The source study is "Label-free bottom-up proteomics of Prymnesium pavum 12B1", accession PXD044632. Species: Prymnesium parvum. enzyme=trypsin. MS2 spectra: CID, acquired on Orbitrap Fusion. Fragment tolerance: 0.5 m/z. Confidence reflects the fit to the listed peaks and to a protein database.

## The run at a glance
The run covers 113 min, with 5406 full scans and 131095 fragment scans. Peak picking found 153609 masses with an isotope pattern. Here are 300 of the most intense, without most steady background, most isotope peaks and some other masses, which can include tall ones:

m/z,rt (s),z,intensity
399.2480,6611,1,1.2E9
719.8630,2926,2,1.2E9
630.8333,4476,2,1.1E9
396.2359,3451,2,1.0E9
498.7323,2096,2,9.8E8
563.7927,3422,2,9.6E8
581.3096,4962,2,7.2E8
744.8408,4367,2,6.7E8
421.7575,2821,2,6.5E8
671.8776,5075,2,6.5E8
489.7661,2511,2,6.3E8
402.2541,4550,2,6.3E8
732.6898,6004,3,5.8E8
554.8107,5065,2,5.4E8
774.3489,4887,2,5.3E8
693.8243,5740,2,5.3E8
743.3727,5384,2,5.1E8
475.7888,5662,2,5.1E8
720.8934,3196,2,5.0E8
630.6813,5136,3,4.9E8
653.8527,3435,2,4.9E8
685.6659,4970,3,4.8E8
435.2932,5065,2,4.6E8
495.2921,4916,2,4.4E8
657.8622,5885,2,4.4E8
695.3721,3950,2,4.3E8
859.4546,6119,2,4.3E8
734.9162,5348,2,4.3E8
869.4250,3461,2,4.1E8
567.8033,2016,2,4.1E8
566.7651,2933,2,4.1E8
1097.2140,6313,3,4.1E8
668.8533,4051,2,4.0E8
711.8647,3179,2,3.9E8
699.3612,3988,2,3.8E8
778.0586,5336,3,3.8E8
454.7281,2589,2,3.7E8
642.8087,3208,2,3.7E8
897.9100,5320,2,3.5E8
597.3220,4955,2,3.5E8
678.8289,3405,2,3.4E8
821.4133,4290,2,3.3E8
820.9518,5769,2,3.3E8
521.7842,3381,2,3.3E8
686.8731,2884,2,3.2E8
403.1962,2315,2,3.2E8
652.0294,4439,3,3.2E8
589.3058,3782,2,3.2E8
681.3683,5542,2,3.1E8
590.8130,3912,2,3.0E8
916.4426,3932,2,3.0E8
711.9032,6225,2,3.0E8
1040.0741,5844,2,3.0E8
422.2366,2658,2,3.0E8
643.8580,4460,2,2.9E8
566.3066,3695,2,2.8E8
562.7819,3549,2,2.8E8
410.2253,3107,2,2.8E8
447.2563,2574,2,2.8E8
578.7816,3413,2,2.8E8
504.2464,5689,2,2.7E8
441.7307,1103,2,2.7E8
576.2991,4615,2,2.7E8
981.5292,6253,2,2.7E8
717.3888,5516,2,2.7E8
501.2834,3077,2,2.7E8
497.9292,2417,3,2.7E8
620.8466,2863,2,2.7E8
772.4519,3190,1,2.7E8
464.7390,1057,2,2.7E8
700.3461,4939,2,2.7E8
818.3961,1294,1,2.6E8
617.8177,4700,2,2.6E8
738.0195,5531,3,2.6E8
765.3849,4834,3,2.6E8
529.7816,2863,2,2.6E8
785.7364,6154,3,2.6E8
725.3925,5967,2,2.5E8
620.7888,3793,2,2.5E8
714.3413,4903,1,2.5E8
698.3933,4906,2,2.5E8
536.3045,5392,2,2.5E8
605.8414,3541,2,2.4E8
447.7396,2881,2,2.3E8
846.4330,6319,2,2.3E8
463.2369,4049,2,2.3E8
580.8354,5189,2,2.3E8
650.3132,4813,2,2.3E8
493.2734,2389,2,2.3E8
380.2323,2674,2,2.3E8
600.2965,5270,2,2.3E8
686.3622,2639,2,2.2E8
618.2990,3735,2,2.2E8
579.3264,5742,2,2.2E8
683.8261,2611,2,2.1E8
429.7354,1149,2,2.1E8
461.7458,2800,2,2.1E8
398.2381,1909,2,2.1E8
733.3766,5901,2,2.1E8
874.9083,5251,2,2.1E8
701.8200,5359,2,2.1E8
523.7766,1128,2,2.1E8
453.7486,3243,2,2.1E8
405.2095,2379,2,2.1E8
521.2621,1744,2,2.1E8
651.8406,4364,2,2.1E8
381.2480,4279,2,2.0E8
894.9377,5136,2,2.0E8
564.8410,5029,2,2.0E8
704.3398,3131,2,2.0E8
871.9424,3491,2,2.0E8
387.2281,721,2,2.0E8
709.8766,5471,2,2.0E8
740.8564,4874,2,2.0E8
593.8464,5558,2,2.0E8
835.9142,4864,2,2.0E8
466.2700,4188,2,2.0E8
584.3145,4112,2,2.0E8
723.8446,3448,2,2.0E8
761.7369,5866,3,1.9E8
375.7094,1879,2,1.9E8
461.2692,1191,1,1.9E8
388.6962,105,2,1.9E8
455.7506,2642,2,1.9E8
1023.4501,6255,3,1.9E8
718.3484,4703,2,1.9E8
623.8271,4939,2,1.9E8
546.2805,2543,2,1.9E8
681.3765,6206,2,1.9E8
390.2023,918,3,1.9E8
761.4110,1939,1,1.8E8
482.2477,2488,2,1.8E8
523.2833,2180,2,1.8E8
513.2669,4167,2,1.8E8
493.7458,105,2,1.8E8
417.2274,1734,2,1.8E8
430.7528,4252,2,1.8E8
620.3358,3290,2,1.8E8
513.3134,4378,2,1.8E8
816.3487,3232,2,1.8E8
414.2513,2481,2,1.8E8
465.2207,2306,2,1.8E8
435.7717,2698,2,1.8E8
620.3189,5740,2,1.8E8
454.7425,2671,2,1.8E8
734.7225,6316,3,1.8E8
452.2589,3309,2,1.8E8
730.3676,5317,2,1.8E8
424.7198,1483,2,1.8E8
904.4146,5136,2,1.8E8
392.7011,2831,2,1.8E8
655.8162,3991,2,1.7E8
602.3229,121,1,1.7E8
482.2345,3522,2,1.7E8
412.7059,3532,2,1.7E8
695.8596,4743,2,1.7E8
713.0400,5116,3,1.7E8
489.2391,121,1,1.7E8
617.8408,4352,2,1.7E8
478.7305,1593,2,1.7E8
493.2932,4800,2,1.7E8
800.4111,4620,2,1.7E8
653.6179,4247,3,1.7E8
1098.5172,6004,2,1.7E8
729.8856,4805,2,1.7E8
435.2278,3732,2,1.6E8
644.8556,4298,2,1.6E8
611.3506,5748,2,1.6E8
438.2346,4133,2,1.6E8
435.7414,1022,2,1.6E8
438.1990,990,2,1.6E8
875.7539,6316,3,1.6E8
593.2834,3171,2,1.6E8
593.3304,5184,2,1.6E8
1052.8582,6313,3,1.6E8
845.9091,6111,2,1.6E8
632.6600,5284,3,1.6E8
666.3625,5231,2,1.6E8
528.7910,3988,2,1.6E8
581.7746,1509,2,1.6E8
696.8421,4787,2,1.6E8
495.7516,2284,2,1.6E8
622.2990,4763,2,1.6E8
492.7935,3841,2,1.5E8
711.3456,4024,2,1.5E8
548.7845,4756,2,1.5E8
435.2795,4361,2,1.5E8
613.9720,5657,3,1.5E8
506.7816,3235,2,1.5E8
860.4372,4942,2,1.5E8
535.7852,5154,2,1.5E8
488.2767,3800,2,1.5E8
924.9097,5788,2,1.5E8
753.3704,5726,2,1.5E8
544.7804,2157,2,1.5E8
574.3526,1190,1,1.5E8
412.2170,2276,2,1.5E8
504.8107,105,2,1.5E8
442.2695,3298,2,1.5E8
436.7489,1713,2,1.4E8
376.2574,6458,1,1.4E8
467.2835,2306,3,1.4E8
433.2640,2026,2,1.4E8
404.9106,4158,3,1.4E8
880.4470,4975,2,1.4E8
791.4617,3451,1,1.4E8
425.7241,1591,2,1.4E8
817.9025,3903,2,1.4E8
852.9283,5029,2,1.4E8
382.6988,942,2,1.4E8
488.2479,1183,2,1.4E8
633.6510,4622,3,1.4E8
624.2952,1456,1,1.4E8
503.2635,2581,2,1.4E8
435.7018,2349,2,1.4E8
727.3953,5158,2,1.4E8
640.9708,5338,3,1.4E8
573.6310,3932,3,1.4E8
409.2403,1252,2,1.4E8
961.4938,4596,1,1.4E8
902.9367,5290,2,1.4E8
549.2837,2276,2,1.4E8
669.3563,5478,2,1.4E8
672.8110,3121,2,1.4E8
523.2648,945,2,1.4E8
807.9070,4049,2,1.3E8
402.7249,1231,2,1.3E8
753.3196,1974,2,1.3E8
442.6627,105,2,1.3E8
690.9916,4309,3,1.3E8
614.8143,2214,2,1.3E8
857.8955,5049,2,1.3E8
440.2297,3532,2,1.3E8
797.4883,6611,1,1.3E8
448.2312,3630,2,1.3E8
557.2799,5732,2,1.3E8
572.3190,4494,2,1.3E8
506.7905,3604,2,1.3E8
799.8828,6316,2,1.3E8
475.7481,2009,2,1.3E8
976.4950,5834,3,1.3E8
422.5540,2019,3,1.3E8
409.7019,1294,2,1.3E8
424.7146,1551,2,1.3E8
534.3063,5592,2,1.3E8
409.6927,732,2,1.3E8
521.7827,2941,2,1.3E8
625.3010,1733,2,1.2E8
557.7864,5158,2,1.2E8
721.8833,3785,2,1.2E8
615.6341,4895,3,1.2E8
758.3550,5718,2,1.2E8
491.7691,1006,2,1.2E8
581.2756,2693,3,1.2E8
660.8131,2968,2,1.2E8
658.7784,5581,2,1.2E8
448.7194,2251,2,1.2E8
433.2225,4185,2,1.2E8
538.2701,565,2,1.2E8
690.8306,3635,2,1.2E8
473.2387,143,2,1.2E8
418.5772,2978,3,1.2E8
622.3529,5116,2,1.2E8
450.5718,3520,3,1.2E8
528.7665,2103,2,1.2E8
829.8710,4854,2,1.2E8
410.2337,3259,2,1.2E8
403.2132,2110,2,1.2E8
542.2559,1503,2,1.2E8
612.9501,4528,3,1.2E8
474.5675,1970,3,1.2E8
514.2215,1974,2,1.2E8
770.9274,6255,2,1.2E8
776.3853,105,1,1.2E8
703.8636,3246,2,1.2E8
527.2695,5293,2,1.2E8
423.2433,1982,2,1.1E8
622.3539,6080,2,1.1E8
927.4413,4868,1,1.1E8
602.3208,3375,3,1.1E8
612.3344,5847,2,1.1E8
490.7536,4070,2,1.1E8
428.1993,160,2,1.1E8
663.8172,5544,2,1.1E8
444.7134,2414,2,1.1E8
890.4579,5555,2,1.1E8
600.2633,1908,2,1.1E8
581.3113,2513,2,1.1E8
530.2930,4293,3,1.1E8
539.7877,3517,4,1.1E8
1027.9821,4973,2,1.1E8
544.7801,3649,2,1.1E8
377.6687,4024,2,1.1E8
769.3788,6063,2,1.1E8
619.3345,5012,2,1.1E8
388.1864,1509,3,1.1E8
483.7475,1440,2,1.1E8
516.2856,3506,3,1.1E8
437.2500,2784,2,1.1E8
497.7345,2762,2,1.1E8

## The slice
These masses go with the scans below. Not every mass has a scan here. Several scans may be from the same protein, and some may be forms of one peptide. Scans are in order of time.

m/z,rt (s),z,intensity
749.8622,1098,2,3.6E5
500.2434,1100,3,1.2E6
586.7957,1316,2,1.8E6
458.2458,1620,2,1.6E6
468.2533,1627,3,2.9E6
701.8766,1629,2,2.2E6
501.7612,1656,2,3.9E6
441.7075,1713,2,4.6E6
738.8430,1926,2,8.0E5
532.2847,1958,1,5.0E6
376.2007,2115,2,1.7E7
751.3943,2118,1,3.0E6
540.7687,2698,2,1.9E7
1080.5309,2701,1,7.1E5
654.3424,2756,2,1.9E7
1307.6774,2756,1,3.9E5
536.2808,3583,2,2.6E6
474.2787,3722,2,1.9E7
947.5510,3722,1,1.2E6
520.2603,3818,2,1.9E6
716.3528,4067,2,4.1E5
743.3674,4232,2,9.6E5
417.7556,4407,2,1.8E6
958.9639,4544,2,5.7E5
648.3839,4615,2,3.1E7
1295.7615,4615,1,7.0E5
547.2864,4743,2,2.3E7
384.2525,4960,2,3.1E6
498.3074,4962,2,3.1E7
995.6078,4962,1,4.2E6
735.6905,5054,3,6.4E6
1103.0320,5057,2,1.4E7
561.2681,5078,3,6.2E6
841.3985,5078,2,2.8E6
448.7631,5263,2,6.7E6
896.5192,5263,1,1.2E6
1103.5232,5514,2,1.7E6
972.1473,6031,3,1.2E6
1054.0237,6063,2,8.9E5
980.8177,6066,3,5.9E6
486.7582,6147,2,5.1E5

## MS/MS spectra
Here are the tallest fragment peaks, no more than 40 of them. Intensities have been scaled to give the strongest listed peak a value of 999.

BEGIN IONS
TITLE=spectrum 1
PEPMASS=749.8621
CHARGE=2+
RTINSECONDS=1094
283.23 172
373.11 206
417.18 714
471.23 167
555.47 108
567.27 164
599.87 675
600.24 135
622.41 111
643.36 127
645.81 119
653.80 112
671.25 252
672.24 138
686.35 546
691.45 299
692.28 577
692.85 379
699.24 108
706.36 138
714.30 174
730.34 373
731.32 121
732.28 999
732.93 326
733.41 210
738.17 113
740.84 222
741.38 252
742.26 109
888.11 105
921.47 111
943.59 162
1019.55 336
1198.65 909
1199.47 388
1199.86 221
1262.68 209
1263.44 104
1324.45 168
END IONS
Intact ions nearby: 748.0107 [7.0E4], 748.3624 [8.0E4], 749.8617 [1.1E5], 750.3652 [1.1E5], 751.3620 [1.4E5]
Putative peptide: DGKPGTGQSPQVGDR [fairly confident]
From: peptidylprolyl isomerase (AB1Y20_014877, A0AB34K0U8)
Annotated peaks:
- 1198.65: y12
- 599.87: y12^2
- 692.28: y14^2
- 1199.47: y12 isotope
- 671.25: y6
- 740.84: precursor-18^2
- 283.23: b3-18
- 1324.45: b14
- 943.59: y9
- 672.24: y6 isotope

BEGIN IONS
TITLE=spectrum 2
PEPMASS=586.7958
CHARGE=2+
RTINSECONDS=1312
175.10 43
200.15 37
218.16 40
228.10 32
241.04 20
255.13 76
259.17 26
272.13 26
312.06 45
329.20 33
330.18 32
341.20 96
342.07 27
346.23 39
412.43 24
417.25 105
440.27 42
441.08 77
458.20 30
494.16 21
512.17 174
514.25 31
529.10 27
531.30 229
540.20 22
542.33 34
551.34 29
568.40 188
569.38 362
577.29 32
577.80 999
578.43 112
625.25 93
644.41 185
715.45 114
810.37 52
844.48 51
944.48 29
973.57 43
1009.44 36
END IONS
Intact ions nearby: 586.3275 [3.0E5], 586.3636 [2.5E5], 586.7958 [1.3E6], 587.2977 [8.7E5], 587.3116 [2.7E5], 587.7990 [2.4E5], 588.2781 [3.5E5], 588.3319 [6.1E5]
Putative peptide: QAEEALNAQAK [confident]
From: Cation-transporting ATPase (AB1Y20_000527, A0AB34KAP0)
Annotated peaks:
- 577.80: precursor-18^2
- 531.30: y5
- 644.41: y6
- 512.17: b5-17
- 715.45: y7
- 417.25: y4
- 625.25: b6-17
- 441.08: b4-17
- 810.37: b8-17
- 844.48: y8
- 312.06: b3-17
- 973.57: y9
- 440.27: b4-18
- 218.16: y2
- 346.23: y3
- 1009.44: b10-17
- 458.20: b4

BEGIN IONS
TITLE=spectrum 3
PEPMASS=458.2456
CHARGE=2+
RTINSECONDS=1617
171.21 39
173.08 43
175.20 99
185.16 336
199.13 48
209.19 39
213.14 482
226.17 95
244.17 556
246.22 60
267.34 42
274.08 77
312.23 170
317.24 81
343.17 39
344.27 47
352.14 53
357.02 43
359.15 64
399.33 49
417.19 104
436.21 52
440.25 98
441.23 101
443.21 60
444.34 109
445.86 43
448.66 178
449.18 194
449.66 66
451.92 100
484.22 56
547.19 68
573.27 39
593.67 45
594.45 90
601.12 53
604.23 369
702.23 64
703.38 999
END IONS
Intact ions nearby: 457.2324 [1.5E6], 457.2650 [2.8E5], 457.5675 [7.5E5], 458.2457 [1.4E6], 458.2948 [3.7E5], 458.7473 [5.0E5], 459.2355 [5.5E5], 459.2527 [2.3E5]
Putative peptide: VLVGDGEAR [confident]
From: Terpene utilization protein AtuA (AB1Y20_018636, A0AB34JSS0)
Annotated peaks:
- 703.38: y7
- 213.14: b2
- 604.23: y6
- 185.16: a2
- 449.18: precursor-18^2
- 312.23: b3
- 175.20: y1
- 274.08: y5^2
- 547.19: y5
- 246.22: y2
- 484.22: b5

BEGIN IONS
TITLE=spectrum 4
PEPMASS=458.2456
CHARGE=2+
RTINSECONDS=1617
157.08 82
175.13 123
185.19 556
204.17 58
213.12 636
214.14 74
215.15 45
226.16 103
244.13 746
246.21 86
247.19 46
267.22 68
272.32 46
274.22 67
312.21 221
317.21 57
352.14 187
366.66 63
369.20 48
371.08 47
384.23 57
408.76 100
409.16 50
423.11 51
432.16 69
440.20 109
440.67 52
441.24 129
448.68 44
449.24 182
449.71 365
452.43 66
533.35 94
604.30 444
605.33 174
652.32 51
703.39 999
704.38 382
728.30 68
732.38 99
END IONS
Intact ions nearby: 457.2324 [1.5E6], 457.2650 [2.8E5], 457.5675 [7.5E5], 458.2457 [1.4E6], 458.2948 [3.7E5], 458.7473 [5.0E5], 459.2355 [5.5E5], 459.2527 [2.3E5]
Same precursor as scan 3 and at about the same time. Shared peaks include scan 3's b2, b3, y1, y2, y5^2, y6 and y7.
Putative peptide: VLVGDGEAR [confident]
From: Terpene utilization protein AtuA (AB1Y20_018636, A0AB34JSS0)
Annotated peaks:
- 703.39: y7
- 213.12: b2
- 185.19: a2
- 604.30: y6
- 704.38: y7 isotope
- 449.71: precursor-18^2
- 312.21: b3
- 352.14: y7^2
- 605.33: y6 isotope
- 175.13: y1
- 408.76: y8^2
- 246.21: y2
- 157.08: y1-18
- 432.16: y4
- 274.22: y5^2
- 652.32: b7-18
- 369.20: b4

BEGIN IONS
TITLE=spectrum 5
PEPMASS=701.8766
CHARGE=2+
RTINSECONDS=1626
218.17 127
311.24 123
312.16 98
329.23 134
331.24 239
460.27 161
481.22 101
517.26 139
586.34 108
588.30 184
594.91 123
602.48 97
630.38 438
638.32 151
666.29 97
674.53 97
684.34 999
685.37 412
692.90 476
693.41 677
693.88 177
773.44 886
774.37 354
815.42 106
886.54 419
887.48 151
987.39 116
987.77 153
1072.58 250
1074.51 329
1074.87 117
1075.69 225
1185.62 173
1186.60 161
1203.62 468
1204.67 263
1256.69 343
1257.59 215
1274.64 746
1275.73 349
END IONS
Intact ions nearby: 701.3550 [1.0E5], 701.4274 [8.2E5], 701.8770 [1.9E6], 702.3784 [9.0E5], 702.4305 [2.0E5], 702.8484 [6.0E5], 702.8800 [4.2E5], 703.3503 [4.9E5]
Putative peptide: KAESTIANQELAK [confident]
From: Uncharacterized protein (AB1Y20_003584, A0AB34J7M4)
Annotated peaks:
- 684.34: b7-17 or y6-18
- 773.44: y7
- 1274.64: y12
- 692.90: precursor-18^2
- 1203.62: y11
- 630.38: b6
- 886.54: y8
- 774.37: y7 isotope
- 1275.73: y12 isotope
- 1256.69: b12
- 1074.51: y10
- 1204.67: y11 isotope
- 1072.58: b10
- 331.24: y3
- 1257.59: b12 isotope
- 588.30: y5
- 1185.62: b11
- 460.27: y4
- 638.32: y12^2
- 887.48: y8 isotope
- 517.26: b5
- 329.23: b3
- 218.17: y2
- 311.24: b3-18
- 815.42: b8
- 602.48: y11^2

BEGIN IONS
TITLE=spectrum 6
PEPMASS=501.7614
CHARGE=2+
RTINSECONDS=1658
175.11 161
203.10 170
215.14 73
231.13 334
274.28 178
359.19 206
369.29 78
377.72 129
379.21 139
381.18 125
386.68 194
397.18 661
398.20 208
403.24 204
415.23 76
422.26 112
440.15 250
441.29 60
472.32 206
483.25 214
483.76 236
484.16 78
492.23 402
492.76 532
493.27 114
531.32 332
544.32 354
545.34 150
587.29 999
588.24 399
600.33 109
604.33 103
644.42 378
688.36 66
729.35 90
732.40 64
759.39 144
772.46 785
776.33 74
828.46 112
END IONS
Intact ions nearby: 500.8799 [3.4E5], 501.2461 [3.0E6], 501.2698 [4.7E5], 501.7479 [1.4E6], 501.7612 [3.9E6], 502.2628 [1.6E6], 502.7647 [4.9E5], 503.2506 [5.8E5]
Putative peptide: TEQLQEVR [confident]
From: Uncharacterized protein (AB1Y20_003584, A0AB34J7M4)
Annotated peaks:
- 772.46: y6
- 492.76: precursor-18^2
- 644.42: y5
- 231.13: b2
- 531.32: y4
- 472.32: b4
- 359.19: b3
- 403.24: y3
- 386.68: y6^2
- 274.28: y2
- 203.10: a2
- 175.11: y1
- 828.46: b7
- 600.33: b5
- 729.35: b6

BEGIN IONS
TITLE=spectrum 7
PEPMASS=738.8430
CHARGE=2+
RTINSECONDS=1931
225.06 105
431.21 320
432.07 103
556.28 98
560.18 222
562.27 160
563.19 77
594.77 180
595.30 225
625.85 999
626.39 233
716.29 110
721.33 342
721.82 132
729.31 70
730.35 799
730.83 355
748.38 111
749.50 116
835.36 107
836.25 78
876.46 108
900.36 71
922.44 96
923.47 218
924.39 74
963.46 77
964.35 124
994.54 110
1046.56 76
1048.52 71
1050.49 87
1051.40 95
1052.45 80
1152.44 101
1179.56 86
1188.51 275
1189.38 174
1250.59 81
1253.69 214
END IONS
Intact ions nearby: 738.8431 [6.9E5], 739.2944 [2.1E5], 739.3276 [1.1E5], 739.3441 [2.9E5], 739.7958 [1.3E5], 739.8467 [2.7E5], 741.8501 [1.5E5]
Putative peptide: ANLQQSSGEMGQAR [fairly confident]
From: Uncharacterized protein (AB1Y20_017159, A0AB34IBP9)
Annotated peaks:
- 431.21: y4
- 562.27: y5
- 748.38: y7
- 835.36: y8
- 432.07: y4 isotope
- 922.44: y9
- 1050.49: y10
- 563.19: y5 isotope
- 1046.56: b10
- 729.31: b7

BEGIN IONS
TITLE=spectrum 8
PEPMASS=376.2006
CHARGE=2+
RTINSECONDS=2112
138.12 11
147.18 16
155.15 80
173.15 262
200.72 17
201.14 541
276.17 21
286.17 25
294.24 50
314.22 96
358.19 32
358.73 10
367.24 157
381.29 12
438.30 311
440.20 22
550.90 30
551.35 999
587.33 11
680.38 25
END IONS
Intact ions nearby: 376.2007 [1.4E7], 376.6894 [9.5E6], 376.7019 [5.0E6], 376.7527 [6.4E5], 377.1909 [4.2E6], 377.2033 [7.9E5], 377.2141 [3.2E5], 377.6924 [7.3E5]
Putative peptide: AEIGSFK [confident]
From: Uncharacterized protein (AB1Y20_019981, A0AB34JTT7)
Annotated peaks:
- 551.35: y5
- 201.14: b2
- 438.30: y4
- 173.15: a2
- 367.24: precursor-18^2
- 314.22: b3
- 294.24: y2
- 286.17: a3
- 680.38: y6
- 440.20: b5-18
- 147.18: y1
- 381.29: y3
- 587.33: b6-18

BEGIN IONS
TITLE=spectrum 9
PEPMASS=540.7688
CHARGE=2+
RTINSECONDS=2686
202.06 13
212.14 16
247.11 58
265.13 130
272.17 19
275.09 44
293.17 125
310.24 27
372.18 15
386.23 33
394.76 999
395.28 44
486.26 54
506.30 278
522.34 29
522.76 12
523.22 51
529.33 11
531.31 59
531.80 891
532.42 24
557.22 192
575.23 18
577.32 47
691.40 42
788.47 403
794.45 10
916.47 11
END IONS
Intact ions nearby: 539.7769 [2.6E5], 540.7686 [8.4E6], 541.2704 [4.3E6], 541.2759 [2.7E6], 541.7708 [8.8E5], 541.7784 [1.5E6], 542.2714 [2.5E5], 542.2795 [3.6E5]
Putative peptide: EYPNAPVYK [confident]
From: Uncharacterized protein (AB1Y20_019981, A0AB34JTT7)
Annotated peaks:
- 394.76: y7^2
- 531.80: precursor-18^2
- 788.47: y7
- 506.30: y4
- 557.22: b5-18
- 265.13: a2
- 293.17: b2
- 486.26: b4-18
- 577.32: y5
- 275.09: b2-18
- 691.40: y6
- 310.24: y2
- 575.23: b5
- 372.18: b3-18
- 916.47: b8-18

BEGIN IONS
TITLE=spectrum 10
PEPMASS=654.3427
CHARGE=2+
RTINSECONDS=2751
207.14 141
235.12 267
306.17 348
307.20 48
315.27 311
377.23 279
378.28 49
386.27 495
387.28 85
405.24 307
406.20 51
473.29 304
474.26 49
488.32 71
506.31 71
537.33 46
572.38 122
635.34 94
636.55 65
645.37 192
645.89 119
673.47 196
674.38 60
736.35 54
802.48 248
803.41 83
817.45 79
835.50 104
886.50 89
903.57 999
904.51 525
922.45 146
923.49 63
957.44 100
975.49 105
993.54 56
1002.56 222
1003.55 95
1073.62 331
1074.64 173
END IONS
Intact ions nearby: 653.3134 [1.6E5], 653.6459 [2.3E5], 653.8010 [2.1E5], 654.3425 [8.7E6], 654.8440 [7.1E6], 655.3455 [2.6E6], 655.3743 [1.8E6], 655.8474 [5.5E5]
Putative peptide: YAAVTETVSAPAK [confident]
From: Uncharacterized protein (AB1Y20_019981, A0AB34JTT7)
Annotated peaks:
- 903.57: y9
- 904.51: y9 isotope
- 386.27: y4
- 306.17: b3
- 1073.62: y11
- 315.27: y3
- 405.24: b4
- 473.29: y5
- 377.23: a4
- 235.12: b2
- 802.48: y8
- 1002.56: y10
- 673.47: y7
- 645.37: precursor-18^2
- 1074.64: y11 isotope
- 922.45: b9
- 207.14: a2
- 572.38: y6
- 975.49: b10-18
- 835.50: b8
- 1003.55: y10 isotope
- 635.34: b6
- 886.50: y9-17
- 803.41: y8 isotope
- 817.45: b8-18
- 488.32: b5-18
- 506.31: b5
- 923.49: b9 isotope
- 674.38: y7 isotope
- 993.54: b10
- 736.35: b7
- 406.20: b4 isotope
- 474.26: y5 isotope
- 537.33: y11^2

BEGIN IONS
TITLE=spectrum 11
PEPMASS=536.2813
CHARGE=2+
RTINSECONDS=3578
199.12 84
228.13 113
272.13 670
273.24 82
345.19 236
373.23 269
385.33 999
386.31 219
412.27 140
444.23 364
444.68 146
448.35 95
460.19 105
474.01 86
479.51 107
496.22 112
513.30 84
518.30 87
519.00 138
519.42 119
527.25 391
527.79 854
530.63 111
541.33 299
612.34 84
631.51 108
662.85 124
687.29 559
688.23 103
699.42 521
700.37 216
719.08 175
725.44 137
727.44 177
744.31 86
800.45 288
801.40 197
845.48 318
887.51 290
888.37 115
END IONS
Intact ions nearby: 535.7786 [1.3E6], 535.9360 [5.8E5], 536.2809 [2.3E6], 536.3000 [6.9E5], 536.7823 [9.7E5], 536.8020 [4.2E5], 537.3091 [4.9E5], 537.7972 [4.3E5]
Putative peptide: ALC(cam)DAGVLPR [confident]
From: Uncharacterized protein (AB1Y20_003584, A0AB34J7M4)
Annotated peaks:
- 385.33: y3
- 272.13: y2
- 687.29: b7
- 527.25: precursor-18^2
- 444.23: y8^2
- 541.33: y5
- 887.51: y8
- 800.45: b8
- 345.19: b3
- 386.31: y3 isotope
- 727.44: y7
- 888.37: y8 isotope
- 460.19: b4
- 688.23: b7 isotope
- 513.30: b5-18
- 612.34: y6

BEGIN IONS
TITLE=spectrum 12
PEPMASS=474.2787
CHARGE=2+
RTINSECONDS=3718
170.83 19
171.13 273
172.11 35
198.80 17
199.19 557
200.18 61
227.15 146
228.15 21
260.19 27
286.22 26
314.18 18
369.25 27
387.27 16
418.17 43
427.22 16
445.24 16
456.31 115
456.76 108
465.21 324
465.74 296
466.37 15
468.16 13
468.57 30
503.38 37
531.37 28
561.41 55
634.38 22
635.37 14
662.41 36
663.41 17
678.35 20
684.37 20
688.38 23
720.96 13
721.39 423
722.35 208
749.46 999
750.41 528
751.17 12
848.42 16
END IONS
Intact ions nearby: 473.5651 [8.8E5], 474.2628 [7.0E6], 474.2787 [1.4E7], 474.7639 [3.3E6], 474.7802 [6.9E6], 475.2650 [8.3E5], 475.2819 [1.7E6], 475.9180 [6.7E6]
Putative peptide: VVSTPLGFK [confident]
From: Uncharacterized protein (AB1Y20_019981, A0AB34JTT7)
Annotated peaks:
- 749.46: y7
- 199.19: b2
- 750.41: y7 isotope
- 465.21: precursor-18^2
- 171.13: a2
- 456.31: a5
- 561.41: y5
- 662.41: y6
- 369.25: b4-18
- 286.22: b3
- 663.41: y6 isotope
- 387.27: b4

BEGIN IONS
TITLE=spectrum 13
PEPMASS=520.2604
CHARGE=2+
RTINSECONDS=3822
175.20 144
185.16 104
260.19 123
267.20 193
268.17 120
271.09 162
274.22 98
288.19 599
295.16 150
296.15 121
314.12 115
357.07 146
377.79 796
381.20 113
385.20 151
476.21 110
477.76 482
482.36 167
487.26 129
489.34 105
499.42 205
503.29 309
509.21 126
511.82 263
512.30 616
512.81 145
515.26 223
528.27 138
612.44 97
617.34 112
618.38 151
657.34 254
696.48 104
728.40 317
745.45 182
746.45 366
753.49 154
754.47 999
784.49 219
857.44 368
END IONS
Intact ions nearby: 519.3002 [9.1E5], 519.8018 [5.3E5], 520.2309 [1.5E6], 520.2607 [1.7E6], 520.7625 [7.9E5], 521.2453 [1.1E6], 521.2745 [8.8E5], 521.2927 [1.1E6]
Putative peptide: no confident match

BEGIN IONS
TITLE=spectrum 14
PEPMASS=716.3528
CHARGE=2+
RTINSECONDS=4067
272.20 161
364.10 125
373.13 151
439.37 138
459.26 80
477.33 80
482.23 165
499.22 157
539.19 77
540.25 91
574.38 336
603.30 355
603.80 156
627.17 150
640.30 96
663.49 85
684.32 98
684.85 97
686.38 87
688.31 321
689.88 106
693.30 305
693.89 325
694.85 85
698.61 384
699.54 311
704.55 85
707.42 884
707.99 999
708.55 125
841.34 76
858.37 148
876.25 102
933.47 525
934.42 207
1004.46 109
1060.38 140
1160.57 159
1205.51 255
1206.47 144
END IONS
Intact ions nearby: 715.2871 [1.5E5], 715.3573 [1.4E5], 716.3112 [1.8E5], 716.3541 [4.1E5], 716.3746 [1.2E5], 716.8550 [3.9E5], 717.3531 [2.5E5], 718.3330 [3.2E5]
Putative peptide: LISNAGGMNPLGC(cam)K [confident]
From: Terpene utilization protein AtuA (AB1Y20_018636, A0AB34JSS0)
Annotated peaks:
- 707.42: precursor-18^2
- 933.47: y9
- 603.30: y12^2
- 574.38: y5
- 688.31: y6
- 1205.51: y12
- 934.42: y9 isotope
- 482.23: b5-17
- 499.22: b5
- 858.37: b9
- 1206.47: y12 isotope
- 364.10: y3
- 1004.46: y10
- 876.25: y8
- 459.26: y4-18
- 477.33: y4
- 539.19: b6-17
- 841.34: b9-17

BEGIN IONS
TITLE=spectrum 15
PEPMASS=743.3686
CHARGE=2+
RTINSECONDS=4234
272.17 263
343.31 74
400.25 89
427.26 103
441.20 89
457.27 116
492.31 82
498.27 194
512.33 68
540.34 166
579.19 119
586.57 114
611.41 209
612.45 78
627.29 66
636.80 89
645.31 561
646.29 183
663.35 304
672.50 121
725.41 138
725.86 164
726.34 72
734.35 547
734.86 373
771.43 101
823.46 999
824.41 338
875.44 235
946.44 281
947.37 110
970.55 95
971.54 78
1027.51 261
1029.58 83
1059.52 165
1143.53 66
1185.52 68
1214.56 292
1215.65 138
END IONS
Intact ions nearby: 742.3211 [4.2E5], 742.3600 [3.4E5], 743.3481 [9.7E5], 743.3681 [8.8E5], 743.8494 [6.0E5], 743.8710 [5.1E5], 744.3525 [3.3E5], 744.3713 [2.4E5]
Putative peptide: AELLLAC(cam)EEGGAPR [confident]
From: Cation-transporting ATPase (AB1Y20_000527, A0AB34KAP0)
Annotated peaks:
- 734.35: precursor-18^2
- 1214.56: b12
- 946.44: y9
- 272.17: y2
- 875.44: y8
- 611.41: b6
- 540.34: b5
- 1059.52: y10
- 1215.65: b12 isotope
- 457.27: y5
- 947.37: y9 isotope
- 427.26: b4
- 771.43: b7
- 400.25: y4
- 1029.58: b9
- 612.45: b6 isotope
- 343.31: y3
- 512.33: a5
- 1143.53: b11

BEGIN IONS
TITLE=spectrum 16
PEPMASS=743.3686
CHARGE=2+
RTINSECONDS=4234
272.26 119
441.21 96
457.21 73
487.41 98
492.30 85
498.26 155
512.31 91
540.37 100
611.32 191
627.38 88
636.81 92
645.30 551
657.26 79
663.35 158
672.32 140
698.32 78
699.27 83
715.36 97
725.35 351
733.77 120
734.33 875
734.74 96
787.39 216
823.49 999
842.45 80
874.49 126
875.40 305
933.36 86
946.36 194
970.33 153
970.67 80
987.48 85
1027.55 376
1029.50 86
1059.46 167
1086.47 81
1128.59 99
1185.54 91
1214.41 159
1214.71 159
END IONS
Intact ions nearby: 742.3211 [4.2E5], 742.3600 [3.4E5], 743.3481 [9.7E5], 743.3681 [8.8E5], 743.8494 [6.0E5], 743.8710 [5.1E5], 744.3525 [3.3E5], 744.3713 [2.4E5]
Same precursor as scan 15 and at about the same time. The peaks in common include that scan's b6, b9, b12, y2, y5, y8, y9 and y10.
Putative peptide: AELLLAC(cam)EEGGAPR [confident]
From: Cation-transporting ATPase (AB1Y20_000527, A0AB34KAP0)
Annotated peaks:
- 734.33: precursor-18^2
- 875.40: y8
- 946.36: y9
- 611.32: b6
- 1059.46: y10
- 1214.71: b12
- 272.26: y2
- 540.37: b5
- 715.36: y7
- 512.31: a5
- 1029.50: b9
- 1086.47: b10
- 698.32: y7-17
- 457.21: y5

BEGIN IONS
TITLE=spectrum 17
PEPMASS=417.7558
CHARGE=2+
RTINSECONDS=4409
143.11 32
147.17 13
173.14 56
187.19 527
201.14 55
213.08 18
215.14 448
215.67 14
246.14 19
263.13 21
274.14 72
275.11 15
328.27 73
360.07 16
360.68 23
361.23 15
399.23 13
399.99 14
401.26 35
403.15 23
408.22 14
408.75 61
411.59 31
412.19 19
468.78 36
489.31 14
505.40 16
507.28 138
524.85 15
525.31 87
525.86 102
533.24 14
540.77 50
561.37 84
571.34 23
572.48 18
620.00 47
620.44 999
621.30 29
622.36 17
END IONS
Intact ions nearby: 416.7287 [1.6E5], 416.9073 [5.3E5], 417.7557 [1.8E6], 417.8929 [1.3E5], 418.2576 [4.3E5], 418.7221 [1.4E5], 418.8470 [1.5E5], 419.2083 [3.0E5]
Putative peptide: TLLFNVK [fairly confident]
From: peptidylprolyl isomerase (AB1Y20_014877, A0AB34K0U8)
Annotated peaks:
- 620.44: y5
- 187.19: a2
- 215.14: b2
- 507.28: y4
- 561.37: a5
- 328.27: b3
- 408.75: precursor-18^2
- 621.30: y5 isotope
- 571.34: b5-18

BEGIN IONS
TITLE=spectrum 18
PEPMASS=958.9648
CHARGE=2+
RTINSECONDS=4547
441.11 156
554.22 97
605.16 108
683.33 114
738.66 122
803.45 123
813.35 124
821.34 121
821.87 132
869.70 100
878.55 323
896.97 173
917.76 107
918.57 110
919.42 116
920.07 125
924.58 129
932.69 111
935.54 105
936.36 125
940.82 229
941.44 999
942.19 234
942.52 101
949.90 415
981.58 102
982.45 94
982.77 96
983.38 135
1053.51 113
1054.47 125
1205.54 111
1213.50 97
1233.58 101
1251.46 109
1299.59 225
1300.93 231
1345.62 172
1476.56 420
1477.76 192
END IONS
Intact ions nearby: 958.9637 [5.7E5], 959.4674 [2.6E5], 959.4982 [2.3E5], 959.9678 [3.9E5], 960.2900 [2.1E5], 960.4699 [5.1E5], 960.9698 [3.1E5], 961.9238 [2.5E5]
Putative peptide: NPQC(cam)LVC(cam)GQGVVLETSR [leaning]
From: NEDD8-activating enzyme E1 catalytic subunit (AB1Y20_016053, A0AB34JZN1), if the peptide is right
Annotated peaks:
- 949.90: precursor-18^2
- 803.45: y7
- 1205.54: y11
- 605.16: y5
- 1213.50: b11

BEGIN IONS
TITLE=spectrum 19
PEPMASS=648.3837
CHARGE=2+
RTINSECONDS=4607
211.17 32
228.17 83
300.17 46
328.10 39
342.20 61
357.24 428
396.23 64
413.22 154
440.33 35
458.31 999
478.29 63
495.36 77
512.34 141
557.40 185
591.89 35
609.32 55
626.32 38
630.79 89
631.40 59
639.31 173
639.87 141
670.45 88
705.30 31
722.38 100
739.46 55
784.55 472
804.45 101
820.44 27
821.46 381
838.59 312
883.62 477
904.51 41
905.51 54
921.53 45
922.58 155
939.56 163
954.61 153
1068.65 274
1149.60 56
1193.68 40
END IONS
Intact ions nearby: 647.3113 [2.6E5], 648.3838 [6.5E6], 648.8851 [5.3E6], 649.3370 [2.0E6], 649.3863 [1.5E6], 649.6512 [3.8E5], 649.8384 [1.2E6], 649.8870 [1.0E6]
Putative peptide: LNNAVNLVTPLK [confident]
From: Uncharacterized protein (AB1Y20_019981, A0AB34JTT7)
Annotated peaks:
- 458.31: y4
- 883.62: y8
- 784.55: y7
- 357.24: y3
- 821.46: b8-17
- 838.59: b8
- 1068.65: y10
- 557.40: y5
- 639.31: precursor-18^2
- 939.56: b9
- 922.58: b9-17
- 413.22: b4
- 954.61: y9
- 512.34: b5
- 722.38: b7-17
- 670.45: y6
- 228.17: b2
- 495.36: b5-17
- 396.23: b4-17
- 478.29: y9^2
- 342.20: b3
- 1149.60: b11
- 739.46: b7
- 609.32: b6-17
- 921.53: b9-18
- 626.32: b6
- 440.33: y4-18
- 591.89: y11^2
- 211.17: b2-17
- 820.44: b8-18

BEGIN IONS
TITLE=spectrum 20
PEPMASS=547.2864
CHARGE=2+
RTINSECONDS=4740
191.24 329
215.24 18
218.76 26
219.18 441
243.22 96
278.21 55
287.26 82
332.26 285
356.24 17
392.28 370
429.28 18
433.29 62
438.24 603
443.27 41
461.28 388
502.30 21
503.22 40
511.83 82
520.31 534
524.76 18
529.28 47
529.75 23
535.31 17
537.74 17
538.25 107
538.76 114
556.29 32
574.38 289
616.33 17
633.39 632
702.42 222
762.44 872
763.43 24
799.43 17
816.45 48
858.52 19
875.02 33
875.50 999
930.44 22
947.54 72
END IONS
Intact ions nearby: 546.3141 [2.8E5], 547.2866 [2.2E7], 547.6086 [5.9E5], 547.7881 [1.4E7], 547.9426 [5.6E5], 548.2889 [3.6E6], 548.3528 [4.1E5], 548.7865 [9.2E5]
Putative peptide: AFLEIQNMK [confident]
From: Uncharacterized protein (AB1Y20_019981, A0AB34JTT7)
Annotated peaks:
- 875.50: y7
- 762.44: y6
- 633.39: y5
- 438.24: y7^2
- 520.31: y4
- 219.18: b2
- 461.28: b4
- 392.28: y3
- 191.24: a2
- 574.38: b5
- 332.26: b3
- 702.42: b6
- 538.25: precursor-18^2
- 511.83: y8^2
- 947.54: b8
- 433.29: a4
- 278.21: y2
- 816.45: b7
- 443.27: b4-18
- 556.29: b5-18
- 763.43: y6 isotope
- 930.44: b8-17
- 502.30: y4-18
- 858.52: y7-17
- 799.43: b7-17

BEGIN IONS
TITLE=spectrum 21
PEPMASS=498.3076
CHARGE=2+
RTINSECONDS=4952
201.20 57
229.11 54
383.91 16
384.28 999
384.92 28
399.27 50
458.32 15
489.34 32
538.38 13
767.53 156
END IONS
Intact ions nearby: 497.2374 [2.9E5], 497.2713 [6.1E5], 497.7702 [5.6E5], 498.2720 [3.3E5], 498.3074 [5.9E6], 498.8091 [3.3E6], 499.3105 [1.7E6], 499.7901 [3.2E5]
Putative peptide: DIPVLPITK [fairly confident]
From: Uncharacterized protein (AB1Y20_019981, A0AB34JTT7)
Annotated peaks:
- 384.28: y7^2
- 767.53: y7
- 201.20: a2
- 229.11: b2
- 489.34: precursor-18^2
- 458.32: y4
- 538.38: b5

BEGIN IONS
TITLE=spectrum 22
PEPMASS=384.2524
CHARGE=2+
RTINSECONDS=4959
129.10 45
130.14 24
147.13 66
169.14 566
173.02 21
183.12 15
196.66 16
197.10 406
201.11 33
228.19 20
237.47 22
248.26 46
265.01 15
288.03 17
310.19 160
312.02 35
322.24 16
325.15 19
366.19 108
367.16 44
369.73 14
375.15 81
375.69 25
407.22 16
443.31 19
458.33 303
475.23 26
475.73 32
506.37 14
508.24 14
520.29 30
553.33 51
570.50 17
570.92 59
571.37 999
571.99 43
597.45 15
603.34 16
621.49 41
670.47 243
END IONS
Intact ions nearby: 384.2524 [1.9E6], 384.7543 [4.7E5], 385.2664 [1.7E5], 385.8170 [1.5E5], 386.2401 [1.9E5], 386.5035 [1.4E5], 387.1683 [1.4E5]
Putative peptide: PVLPITK [confident]
From: Uncharacterized protein (AB1Y20_019981, A0AB34JTT7)
Annotated peaks:
- 571.37: y5
- 169.14: a2
- 197.10: b2
- 458.33: y4
- 670.47: y6
- 310.19: b3
- 375.15: precursor-18^2
- 147.13: y1
- 553.33: y5-18
- 248.26: y2
- 129.10: y1-18
- 621.49: b6
- 520.29: b5
- 407.22: b4

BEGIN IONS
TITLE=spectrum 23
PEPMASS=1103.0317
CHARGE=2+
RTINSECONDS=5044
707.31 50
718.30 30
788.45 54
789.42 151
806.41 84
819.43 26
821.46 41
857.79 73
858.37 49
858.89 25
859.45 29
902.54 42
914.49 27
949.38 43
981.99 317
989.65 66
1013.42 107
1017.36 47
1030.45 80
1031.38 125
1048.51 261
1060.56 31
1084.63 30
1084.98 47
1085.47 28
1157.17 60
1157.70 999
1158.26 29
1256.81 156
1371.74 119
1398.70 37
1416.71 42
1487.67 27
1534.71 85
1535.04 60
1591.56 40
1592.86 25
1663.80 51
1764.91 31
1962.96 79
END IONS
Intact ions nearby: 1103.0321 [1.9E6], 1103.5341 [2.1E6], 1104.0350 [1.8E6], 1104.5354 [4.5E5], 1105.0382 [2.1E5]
Putative peptide: NGAPTTEYDVPASIAANSDIAK [confident]
From: Uncharacterized protein (AB1Y20_019981, A0AB34JTT7)
Annotated peaks:
- 1157.70: y12
- 981.99: y19^2
- 1048.51: b10
- 1256.81: y13
- 789.42: y8
- 1031.38: b10-17
- 1371.74: y14
- 1534.71: y15
- 806.41: a8
- 1030.45: b10-18
- 1962.96: y19
- 989.65: y10
- 1663.80: y16
- 949.38: b9
- 902.54: y9
- 1416.71: b14
- 1398.70: b14-18
- 1764.91: y17
- 1060.56: y11
- 718.30: y7
- 1487.67: b15

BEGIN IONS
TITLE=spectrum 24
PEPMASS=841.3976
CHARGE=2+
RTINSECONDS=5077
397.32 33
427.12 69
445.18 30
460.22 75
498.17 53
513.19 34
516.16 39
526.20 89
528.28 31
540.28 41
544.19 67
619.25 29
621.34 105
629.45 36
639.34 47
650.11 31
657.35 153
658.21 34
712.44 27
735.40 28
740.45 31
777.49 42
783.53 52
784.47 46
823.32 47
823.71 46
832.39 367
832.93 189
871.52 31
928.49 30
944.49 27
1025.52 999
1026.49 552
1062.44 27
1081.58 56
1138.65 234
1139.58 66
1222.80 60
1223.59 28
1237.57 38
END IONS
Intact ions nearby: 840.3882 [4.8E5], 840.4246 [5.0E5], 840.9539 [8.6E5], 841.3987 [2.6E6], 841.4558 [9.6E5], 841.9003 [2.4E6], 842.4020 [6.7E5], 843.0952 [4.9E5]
Putative peptide: EEADVLPGHIWMER [confident]
From: Uncharacterized protein (AB1Y20_019981, A0AB34JTT7)
Annotated peaks:
- 1025.52: y8
- 1026.49: y8 isotope
- 832.39: precursor-18^2
- 1138.65: y9
- 657.35: b6
- 621.34: y4
- 526.20: b5-18
- 427.12: b4-18
- 544.19: b5
- 1139.58: y9 isotope
- 639.34: b6-18
- 516.16: a5
- 629.45: a6
- 658.21: b6 isotope
- 871.52: y6
- 928.49: y7
- 445.18: b4
- 712.44: y12^2

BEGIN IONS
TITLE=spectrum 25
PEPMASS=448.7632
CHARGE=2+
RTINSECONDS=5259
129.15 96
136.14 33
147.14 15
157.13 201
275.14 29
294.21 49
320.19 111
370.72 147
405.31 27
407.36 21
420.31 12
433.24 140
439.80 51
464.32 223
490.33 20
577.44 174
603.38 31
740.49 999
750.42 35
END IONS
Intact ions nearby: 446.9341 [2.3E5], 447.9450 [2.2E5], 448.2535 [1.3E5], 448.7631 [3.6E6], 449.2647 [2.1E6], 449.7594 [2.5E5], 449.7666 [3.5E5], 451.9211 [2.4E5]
Putative peptide: GVYLGIFK [confident]
From: Uncharacterized protein (AB1Y20_019981, A0AB34JTT7)
Annotated peaks:
- 740.49: y6
- 464.32: y4
- 157.13: b2
- 577.44: y5
- 370.72: y6^2
- 433.24: b4
- 320.19: b3
- 129.15: a2 or y1-18
- 439.80: precursor-18^2
- 294.21: y2
- 750.42: b7
- 136.14: imm Y
- 603.38: b6
- 405.31: a4
- 407.36: y3
- 490.33: b5
- 147.14: y1

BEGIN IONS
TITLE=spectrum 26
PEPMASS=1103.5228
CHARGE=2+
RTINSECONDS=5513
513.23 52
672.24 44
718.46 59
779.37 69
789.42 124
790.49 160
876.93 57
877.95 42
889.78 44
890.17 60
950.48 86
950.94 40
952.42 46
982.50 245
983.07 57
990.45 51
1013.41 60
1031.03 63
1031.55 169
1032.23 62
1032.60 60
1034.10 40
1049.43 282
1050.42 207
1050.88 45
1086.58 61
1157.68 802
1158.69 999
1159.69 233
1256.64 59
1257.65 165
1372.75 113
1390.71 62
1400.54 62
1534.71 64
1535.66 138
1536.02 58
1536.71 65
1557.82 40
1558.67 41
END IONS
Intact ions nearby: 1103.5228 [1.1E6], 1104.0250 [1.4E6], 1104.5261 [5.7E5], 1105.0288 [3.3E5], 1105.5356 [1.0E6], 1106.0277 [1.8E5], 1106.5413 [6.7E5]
Putative peptide: no confident match

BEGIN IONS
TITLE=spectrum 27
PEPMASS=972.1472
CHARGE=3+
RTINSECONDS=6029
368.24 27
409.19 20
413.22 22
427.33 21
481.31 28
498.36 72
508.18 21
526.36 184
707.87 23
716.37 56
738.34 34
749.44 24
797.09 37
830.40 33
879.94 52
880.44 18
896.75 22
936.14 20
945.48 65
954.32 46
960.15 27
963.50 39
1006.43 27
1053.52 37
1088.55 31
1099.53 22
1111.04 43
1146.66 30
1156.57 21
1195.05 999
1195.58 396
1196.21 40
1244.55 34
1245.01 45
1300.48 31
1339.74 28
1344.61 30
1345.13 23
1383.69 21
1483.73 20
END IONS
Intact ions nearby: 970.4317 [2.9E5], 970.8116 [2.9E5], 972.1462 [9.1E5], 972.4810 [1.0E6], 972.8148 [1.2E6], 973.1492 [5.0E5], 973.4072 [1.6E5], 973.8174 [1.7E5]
Putative peptide: LLAEVPADTDMPMVRPGDASVAAPFTSR [fairly confident]
From: Cation-transporting ATPase (AB1Y20_000527, A0AB34KAP0)
Annotated peaks:
- 1195.05: y23^2
- 526.36: b5
- 498.36: a5
- 945.48: y18^2
- 716.37: y14^2
- 879.94: y17^2
- 1111.04: y21^2
- 1053.52: y20^2
- 1244.55: y24^2
- 1344.61: y26^2
- 1146.66: y22^2
- 1006.43: y10
- 749.44: y7
- 427.33: b4
- 1156.57: b11
- 409.19: b4-18
- 1483.73: b14

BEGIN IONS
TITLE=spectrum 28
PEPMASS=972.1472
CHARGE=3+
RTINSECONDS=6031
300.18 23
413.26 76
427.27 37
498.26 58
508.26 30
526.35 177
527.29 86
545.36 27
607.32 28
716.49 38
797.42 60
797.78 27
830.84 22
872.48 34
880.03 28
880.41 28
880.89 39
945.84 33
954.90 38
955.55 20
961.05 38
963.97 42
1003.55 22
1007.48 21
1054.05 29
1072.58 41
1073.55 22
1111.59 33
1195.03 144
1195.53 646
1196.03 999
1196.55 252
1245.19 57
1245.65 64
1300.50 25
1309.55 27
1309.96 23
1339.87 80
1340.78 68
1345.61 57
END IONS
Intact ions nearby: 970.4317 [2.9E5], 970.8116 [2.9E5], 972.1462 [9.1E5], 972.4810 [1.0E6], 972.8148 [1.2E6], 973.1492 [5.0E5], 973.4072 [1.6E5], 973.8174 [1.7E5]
Same precursor as scan 27 and at about the same time. Shared peaks include scan 27's b4, b5, y14^2, y17^2 and y23^2.
Putative peptide: LLAEVPADTDMPMVRPGDASVAAPFTSR [fairly confident]
From: Cation-transporting ATPase (AB1Y20_000527, A0AB34KAP0)
Annotated peaks:
- 1195.53: y23^2
- 526.35: b5
- 716.49: y14^2
- 954.90: b18^2
- 427.27: b4
- 508.26: b5-18
- 880.03: y17^2
- 607.32: y5
- 1007.48: b10-18

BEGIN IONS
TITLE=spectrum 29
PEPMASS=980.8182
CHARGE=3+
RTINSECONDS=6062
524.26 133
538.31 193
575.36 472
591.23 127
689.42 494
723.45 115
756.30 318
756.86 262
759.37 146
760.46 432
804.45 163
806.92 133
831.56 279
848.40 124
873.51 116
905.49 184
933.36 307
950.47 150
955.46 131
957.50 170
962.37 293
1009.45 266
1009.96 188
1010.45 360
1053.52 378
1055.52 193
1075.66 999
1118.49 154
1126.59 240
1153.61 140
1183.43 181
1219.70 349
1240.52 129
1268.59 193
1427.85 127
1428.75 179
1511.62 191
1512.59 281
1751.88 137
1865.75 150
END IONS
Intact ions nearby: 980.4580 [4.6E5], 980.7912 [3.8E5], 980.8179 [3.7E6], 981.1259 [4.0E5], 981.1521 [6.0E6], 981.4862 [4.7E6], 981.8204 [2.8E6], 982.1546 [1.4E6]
Putative peptide: YAAVTETVSAPAKGEEFNPFAANPVGFR [fairly confident]
From: Uncharacterized protein (AB1Y20_019981, A0AB34JTT7)
Annotated peaks:
- 1075.66: y10
- 689.42: y6
- 575.36: y5
- 760.46: y7
- 1053.52: y20^2
- 1010.45: y19^2
- 933.36: b18^2
- 831.56: y8
- 1126.59: b22^2
- 538.31: y10^2
- 1268.59: y24^2
- 1055.52: b20^2
- 905.49: b9-17
- 1183.43: b23^2
- 1153.61: y22^2
- 1751.88: b17

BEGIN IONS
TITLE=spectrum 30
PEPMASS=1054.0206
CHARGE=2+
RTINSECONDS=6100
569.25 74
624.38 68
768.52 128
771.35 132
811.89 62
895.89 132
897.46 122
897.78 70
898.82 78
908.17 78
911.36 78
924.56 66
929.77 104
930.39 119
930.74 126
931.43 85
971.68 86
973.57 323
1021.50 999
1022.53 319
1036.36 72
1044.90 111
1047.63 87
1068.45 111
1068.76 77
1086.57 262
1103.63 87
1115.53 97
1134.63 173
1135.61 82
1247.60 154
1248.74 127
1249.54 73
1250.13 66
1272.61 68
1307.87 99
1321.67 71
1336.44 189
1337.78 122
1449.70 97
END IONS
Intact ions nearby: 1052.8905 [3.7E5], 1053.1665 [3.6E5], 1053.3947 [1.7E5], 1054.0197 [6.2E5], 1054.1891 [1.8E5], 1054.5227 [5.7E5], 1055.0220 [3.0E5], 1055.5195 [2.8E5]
Putative peptide: VLTTDGALSDLPGVEM(ox)M(ox)LGR [fairly confident]
From: Uncharacterized protein (AB1Y20_019981, A0AB34JTT7)
Annotated peaks:
- 1021.50: y9
- 973.57: b10
- 1022.53: y9 isotope
- 1086.57: b11
- 1336.44: y12
- 1134.63: y10
- 771.35: b8
- 768.52: y6
- 897.46: y17^2
- 1044.90: precursor-18^2
- 1068.45: b11-18
- 1449.70: y13
- 1135.61: y10 isotope
- 569.25: b6-18
- 1321.67: b14-18
- 924.56: y8

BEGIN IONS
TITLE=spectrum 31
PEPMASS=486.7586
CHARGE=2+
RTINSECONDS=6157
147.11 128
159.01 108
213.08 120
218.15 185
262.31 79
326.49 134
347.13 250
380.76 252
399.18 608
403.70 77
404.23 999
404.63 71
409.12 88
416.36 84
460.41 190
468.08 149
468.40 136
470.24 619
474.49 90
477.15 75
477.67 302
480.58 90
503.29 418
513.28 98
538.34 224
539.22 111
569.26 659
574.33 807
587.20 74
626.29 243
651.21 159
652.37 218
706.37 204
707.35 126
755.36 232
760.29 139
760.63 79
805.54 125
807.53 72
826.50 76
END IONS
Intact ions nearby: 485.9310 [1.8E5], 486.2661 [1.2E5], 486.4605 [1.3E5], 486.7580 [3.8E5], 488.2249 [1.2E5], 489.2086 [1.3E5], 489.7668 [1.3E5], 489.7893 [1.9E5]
Putative peptide: (fo)-LAWAVGEAK [fairly confident]
From: Uncharacterized protein (AB1Y20_019981, A0AB34JTT7)
Annotated peaks:
- 404.23: y4
- 574.33: y6
- 569.26: b5
- 470.24: b4
- 399.18: b3
- 503.29: y5
- 477.67: precursor-18^2
- 380.76: y7^2
- 347.13: y3
- 626.29: b6
- 755.36: b7
- 218.15: y2
- 760.29: y7
- 147.11: y1
- 213.08: b2
- 159.01: imm W
- 416.36: y8^2
- 826.50: b8

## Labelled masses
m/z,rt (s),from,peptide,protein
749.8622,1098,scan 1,DGKPGTGQSPQVGDR,peptidylprolyl isomerase (A0AB34K0U8)
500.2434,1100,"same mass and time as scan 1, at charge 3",DGKPGTGQSPQVGDR,peptidylprolyl isomerase (A0AB34K0U8)
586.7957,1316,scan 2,QAEEALNAQAK,Cation-transporting ATPase (A0AB34KAP0)
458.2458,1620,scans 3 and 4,VLVGDGEAR,Terpene utilization protein AtuA (A0AB34JSS0)
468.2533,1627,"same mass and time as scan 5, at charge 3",KAESTIANQELAK,Uncharacterized protein (A0AB34J7M4)
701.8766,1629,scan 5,KAESTIANQELAK,Uncharacterized protein (A0AB34J7M4)
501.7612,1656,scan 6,TEQLQEVR,Uncharacterized protein (A0AB34J7M4)
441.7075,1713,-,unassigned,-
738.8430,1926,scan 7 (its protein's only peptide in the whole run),ANLQQSSGEMGQAR,Uncharacterized protein (A0AB34IBP9) (rests on one peptide)
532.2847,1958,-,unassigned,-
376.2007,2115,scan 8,AEIGSFK,Uncharacterized protein (A0AB34JTT7)
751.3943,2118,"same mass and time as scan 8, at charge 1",AEIGSFK,Uncharacterized protein (A0AB34JTT7)
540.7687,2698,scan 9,EYPNAPVYK,Uncharacterized protein (A0AB34JTT7)
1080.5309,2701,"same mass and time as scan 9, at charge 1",EYPNAPVYK,Uncharacterized protein (A0AB34JTT7)
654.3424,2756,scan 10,YAAVTETVSAPAK,Uncharacterized protein (A0AB34JTT7)
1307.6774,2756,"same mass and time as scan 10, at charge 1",YAAVTETVSAPAK,Uncharacterized protein (A0AB34JTT7)
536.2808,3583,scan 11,ALC(cam)DAGVLPR,Uncharacterized protein (A0AB34J7M4)
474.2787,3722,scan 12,VVSTPLGFK,Uncharacterized protein (A0AB34JTT7)
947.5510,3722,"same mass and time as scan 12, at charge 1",VVSTPLGFK,Uncharacterized protein (A0AB34JTT7)
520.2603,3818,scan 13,unassigned,-
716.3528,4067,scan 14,LISNAGGMNPLGC(cam)K,Terpene utilization protein AtuA (A0AB34JSS0)
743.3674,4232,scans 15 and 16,AELLLAC(cam)EEGGAPR,Cation-transporting ATPase (A0AB34KAP0)
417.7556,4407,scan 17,TLLFNVK,peptidylprolyl isomerase (A0AB34K0U8)
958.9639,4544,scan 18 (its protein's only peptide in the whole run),NPQC(cam)LVC(cam)GQGVVLETSR (uncertain),"NEDD8-activating enzyme E1 catalytic subunit (A0AB34JZN1), if the peptide is right (rests on one peptide)"
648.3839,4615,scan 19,LNNAVNLVTPLK,Uncharacterized protein (A0AB34JTT7)
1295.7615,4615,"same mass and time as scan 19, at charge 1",LNNAVNLVTPLK,Uncharacterized protein (A0AB34JTT7)
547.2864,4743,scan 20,AFLEIQNMK,Uncharacterized protein (A0AB34JTT7)
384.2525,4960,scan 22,PVLPITK,Uncharacterized protein (A0AB34JTT7)
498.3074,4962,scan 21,DIPVLPITK,Uncharacterized protein (A0AB34JTT7)
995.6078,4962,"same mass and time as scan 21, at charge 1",DIPVLPITK,Uncharacterized protein (A0AB34JTT7)
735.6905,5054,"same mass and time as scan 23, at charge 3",NGAPTTEYDVPASIAANSDIAK,Uncharacterized protein (A0AB34JTT7)
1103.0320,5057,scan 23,NGAPTTEYDVPASIAANSDIAK,Uncharacterized protein (A0AB34JTT7)
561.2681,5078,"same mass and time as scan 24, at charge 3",EEADVLPGHIWMER,Uncharacterized protein (A0AB34JTT7)
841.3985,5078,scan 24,EEADVLPGHIWMER,Uncharacterized protein (A0AB34JTT7)
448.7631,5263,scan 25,GVYLGIFK,Uncharacterized protein (A0AB34JTT7)
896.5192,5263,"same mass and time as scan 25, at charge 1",GVYLGIFK,Uncharacterized protein (A0AB34JTT7)
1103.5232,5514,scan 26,unassigned,-
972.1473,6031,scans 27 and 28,LLAEVPADTDMPMVRPGDASVAAPFTSR,Cation-transporting ATPase (A0AB34KAP0)
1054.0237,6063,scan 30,VLTTDGALSDLPGVEM(ox)M(ox)LGR,Uncharacterized protein (A0AB34JTT7)
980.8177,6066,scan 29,YAAVTETVSAPAKGEEFNPFAANPVGFR,Uncharacterized protein (A0AB34JTT7)
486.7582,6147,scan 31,(fo)-LAWAVGEAK,Uncharacterized protein (A0AB34JTT7)

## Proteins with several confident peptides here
- Scans 1 and 17: 2 peptides of peptidylprolyl isomerase (AB1Y20_014877, A0AB34K0U8). These scans cover residues 95-109 and 214-220 of its 238 residues.
- Scans 2, 15, 16, 27 and 28: 3 peptides of Cation-transporting ATPase (AB1Y20_000527, A0AB34KAP0). These scans cover residues 924-937, 1063-1073 and 1163-1190 of its 1525 residues.
- Scans 3, 4 and 14: 2 peptides of Terpene utilization protein AtuA (AB1Y20_018636, A0AB34JSS0). These scans cover residues 103-116 and 468-476 of its 621 residues.
- Scans 5, 6 and 11: 3 peptides of Uncharacterized protein (AB1Y20_003584, A0AB34J7M4). These scans cover residues 179-188, 287-299 and 360-367 of its 522 residues.
- Scans 8, 9, 10, 12, 19, 20, 21, 22, 23, 24, 25, 29, 30 and 31: 14 peptides of Uncharacterized protein (AB1Y20_019981, A0AB34JTT7). These scans cover residues 406-425, 440-455, 532-559, 578-594, 663-671, 710-732, 781-792, 815-823 and 826-847 of its 876 residues.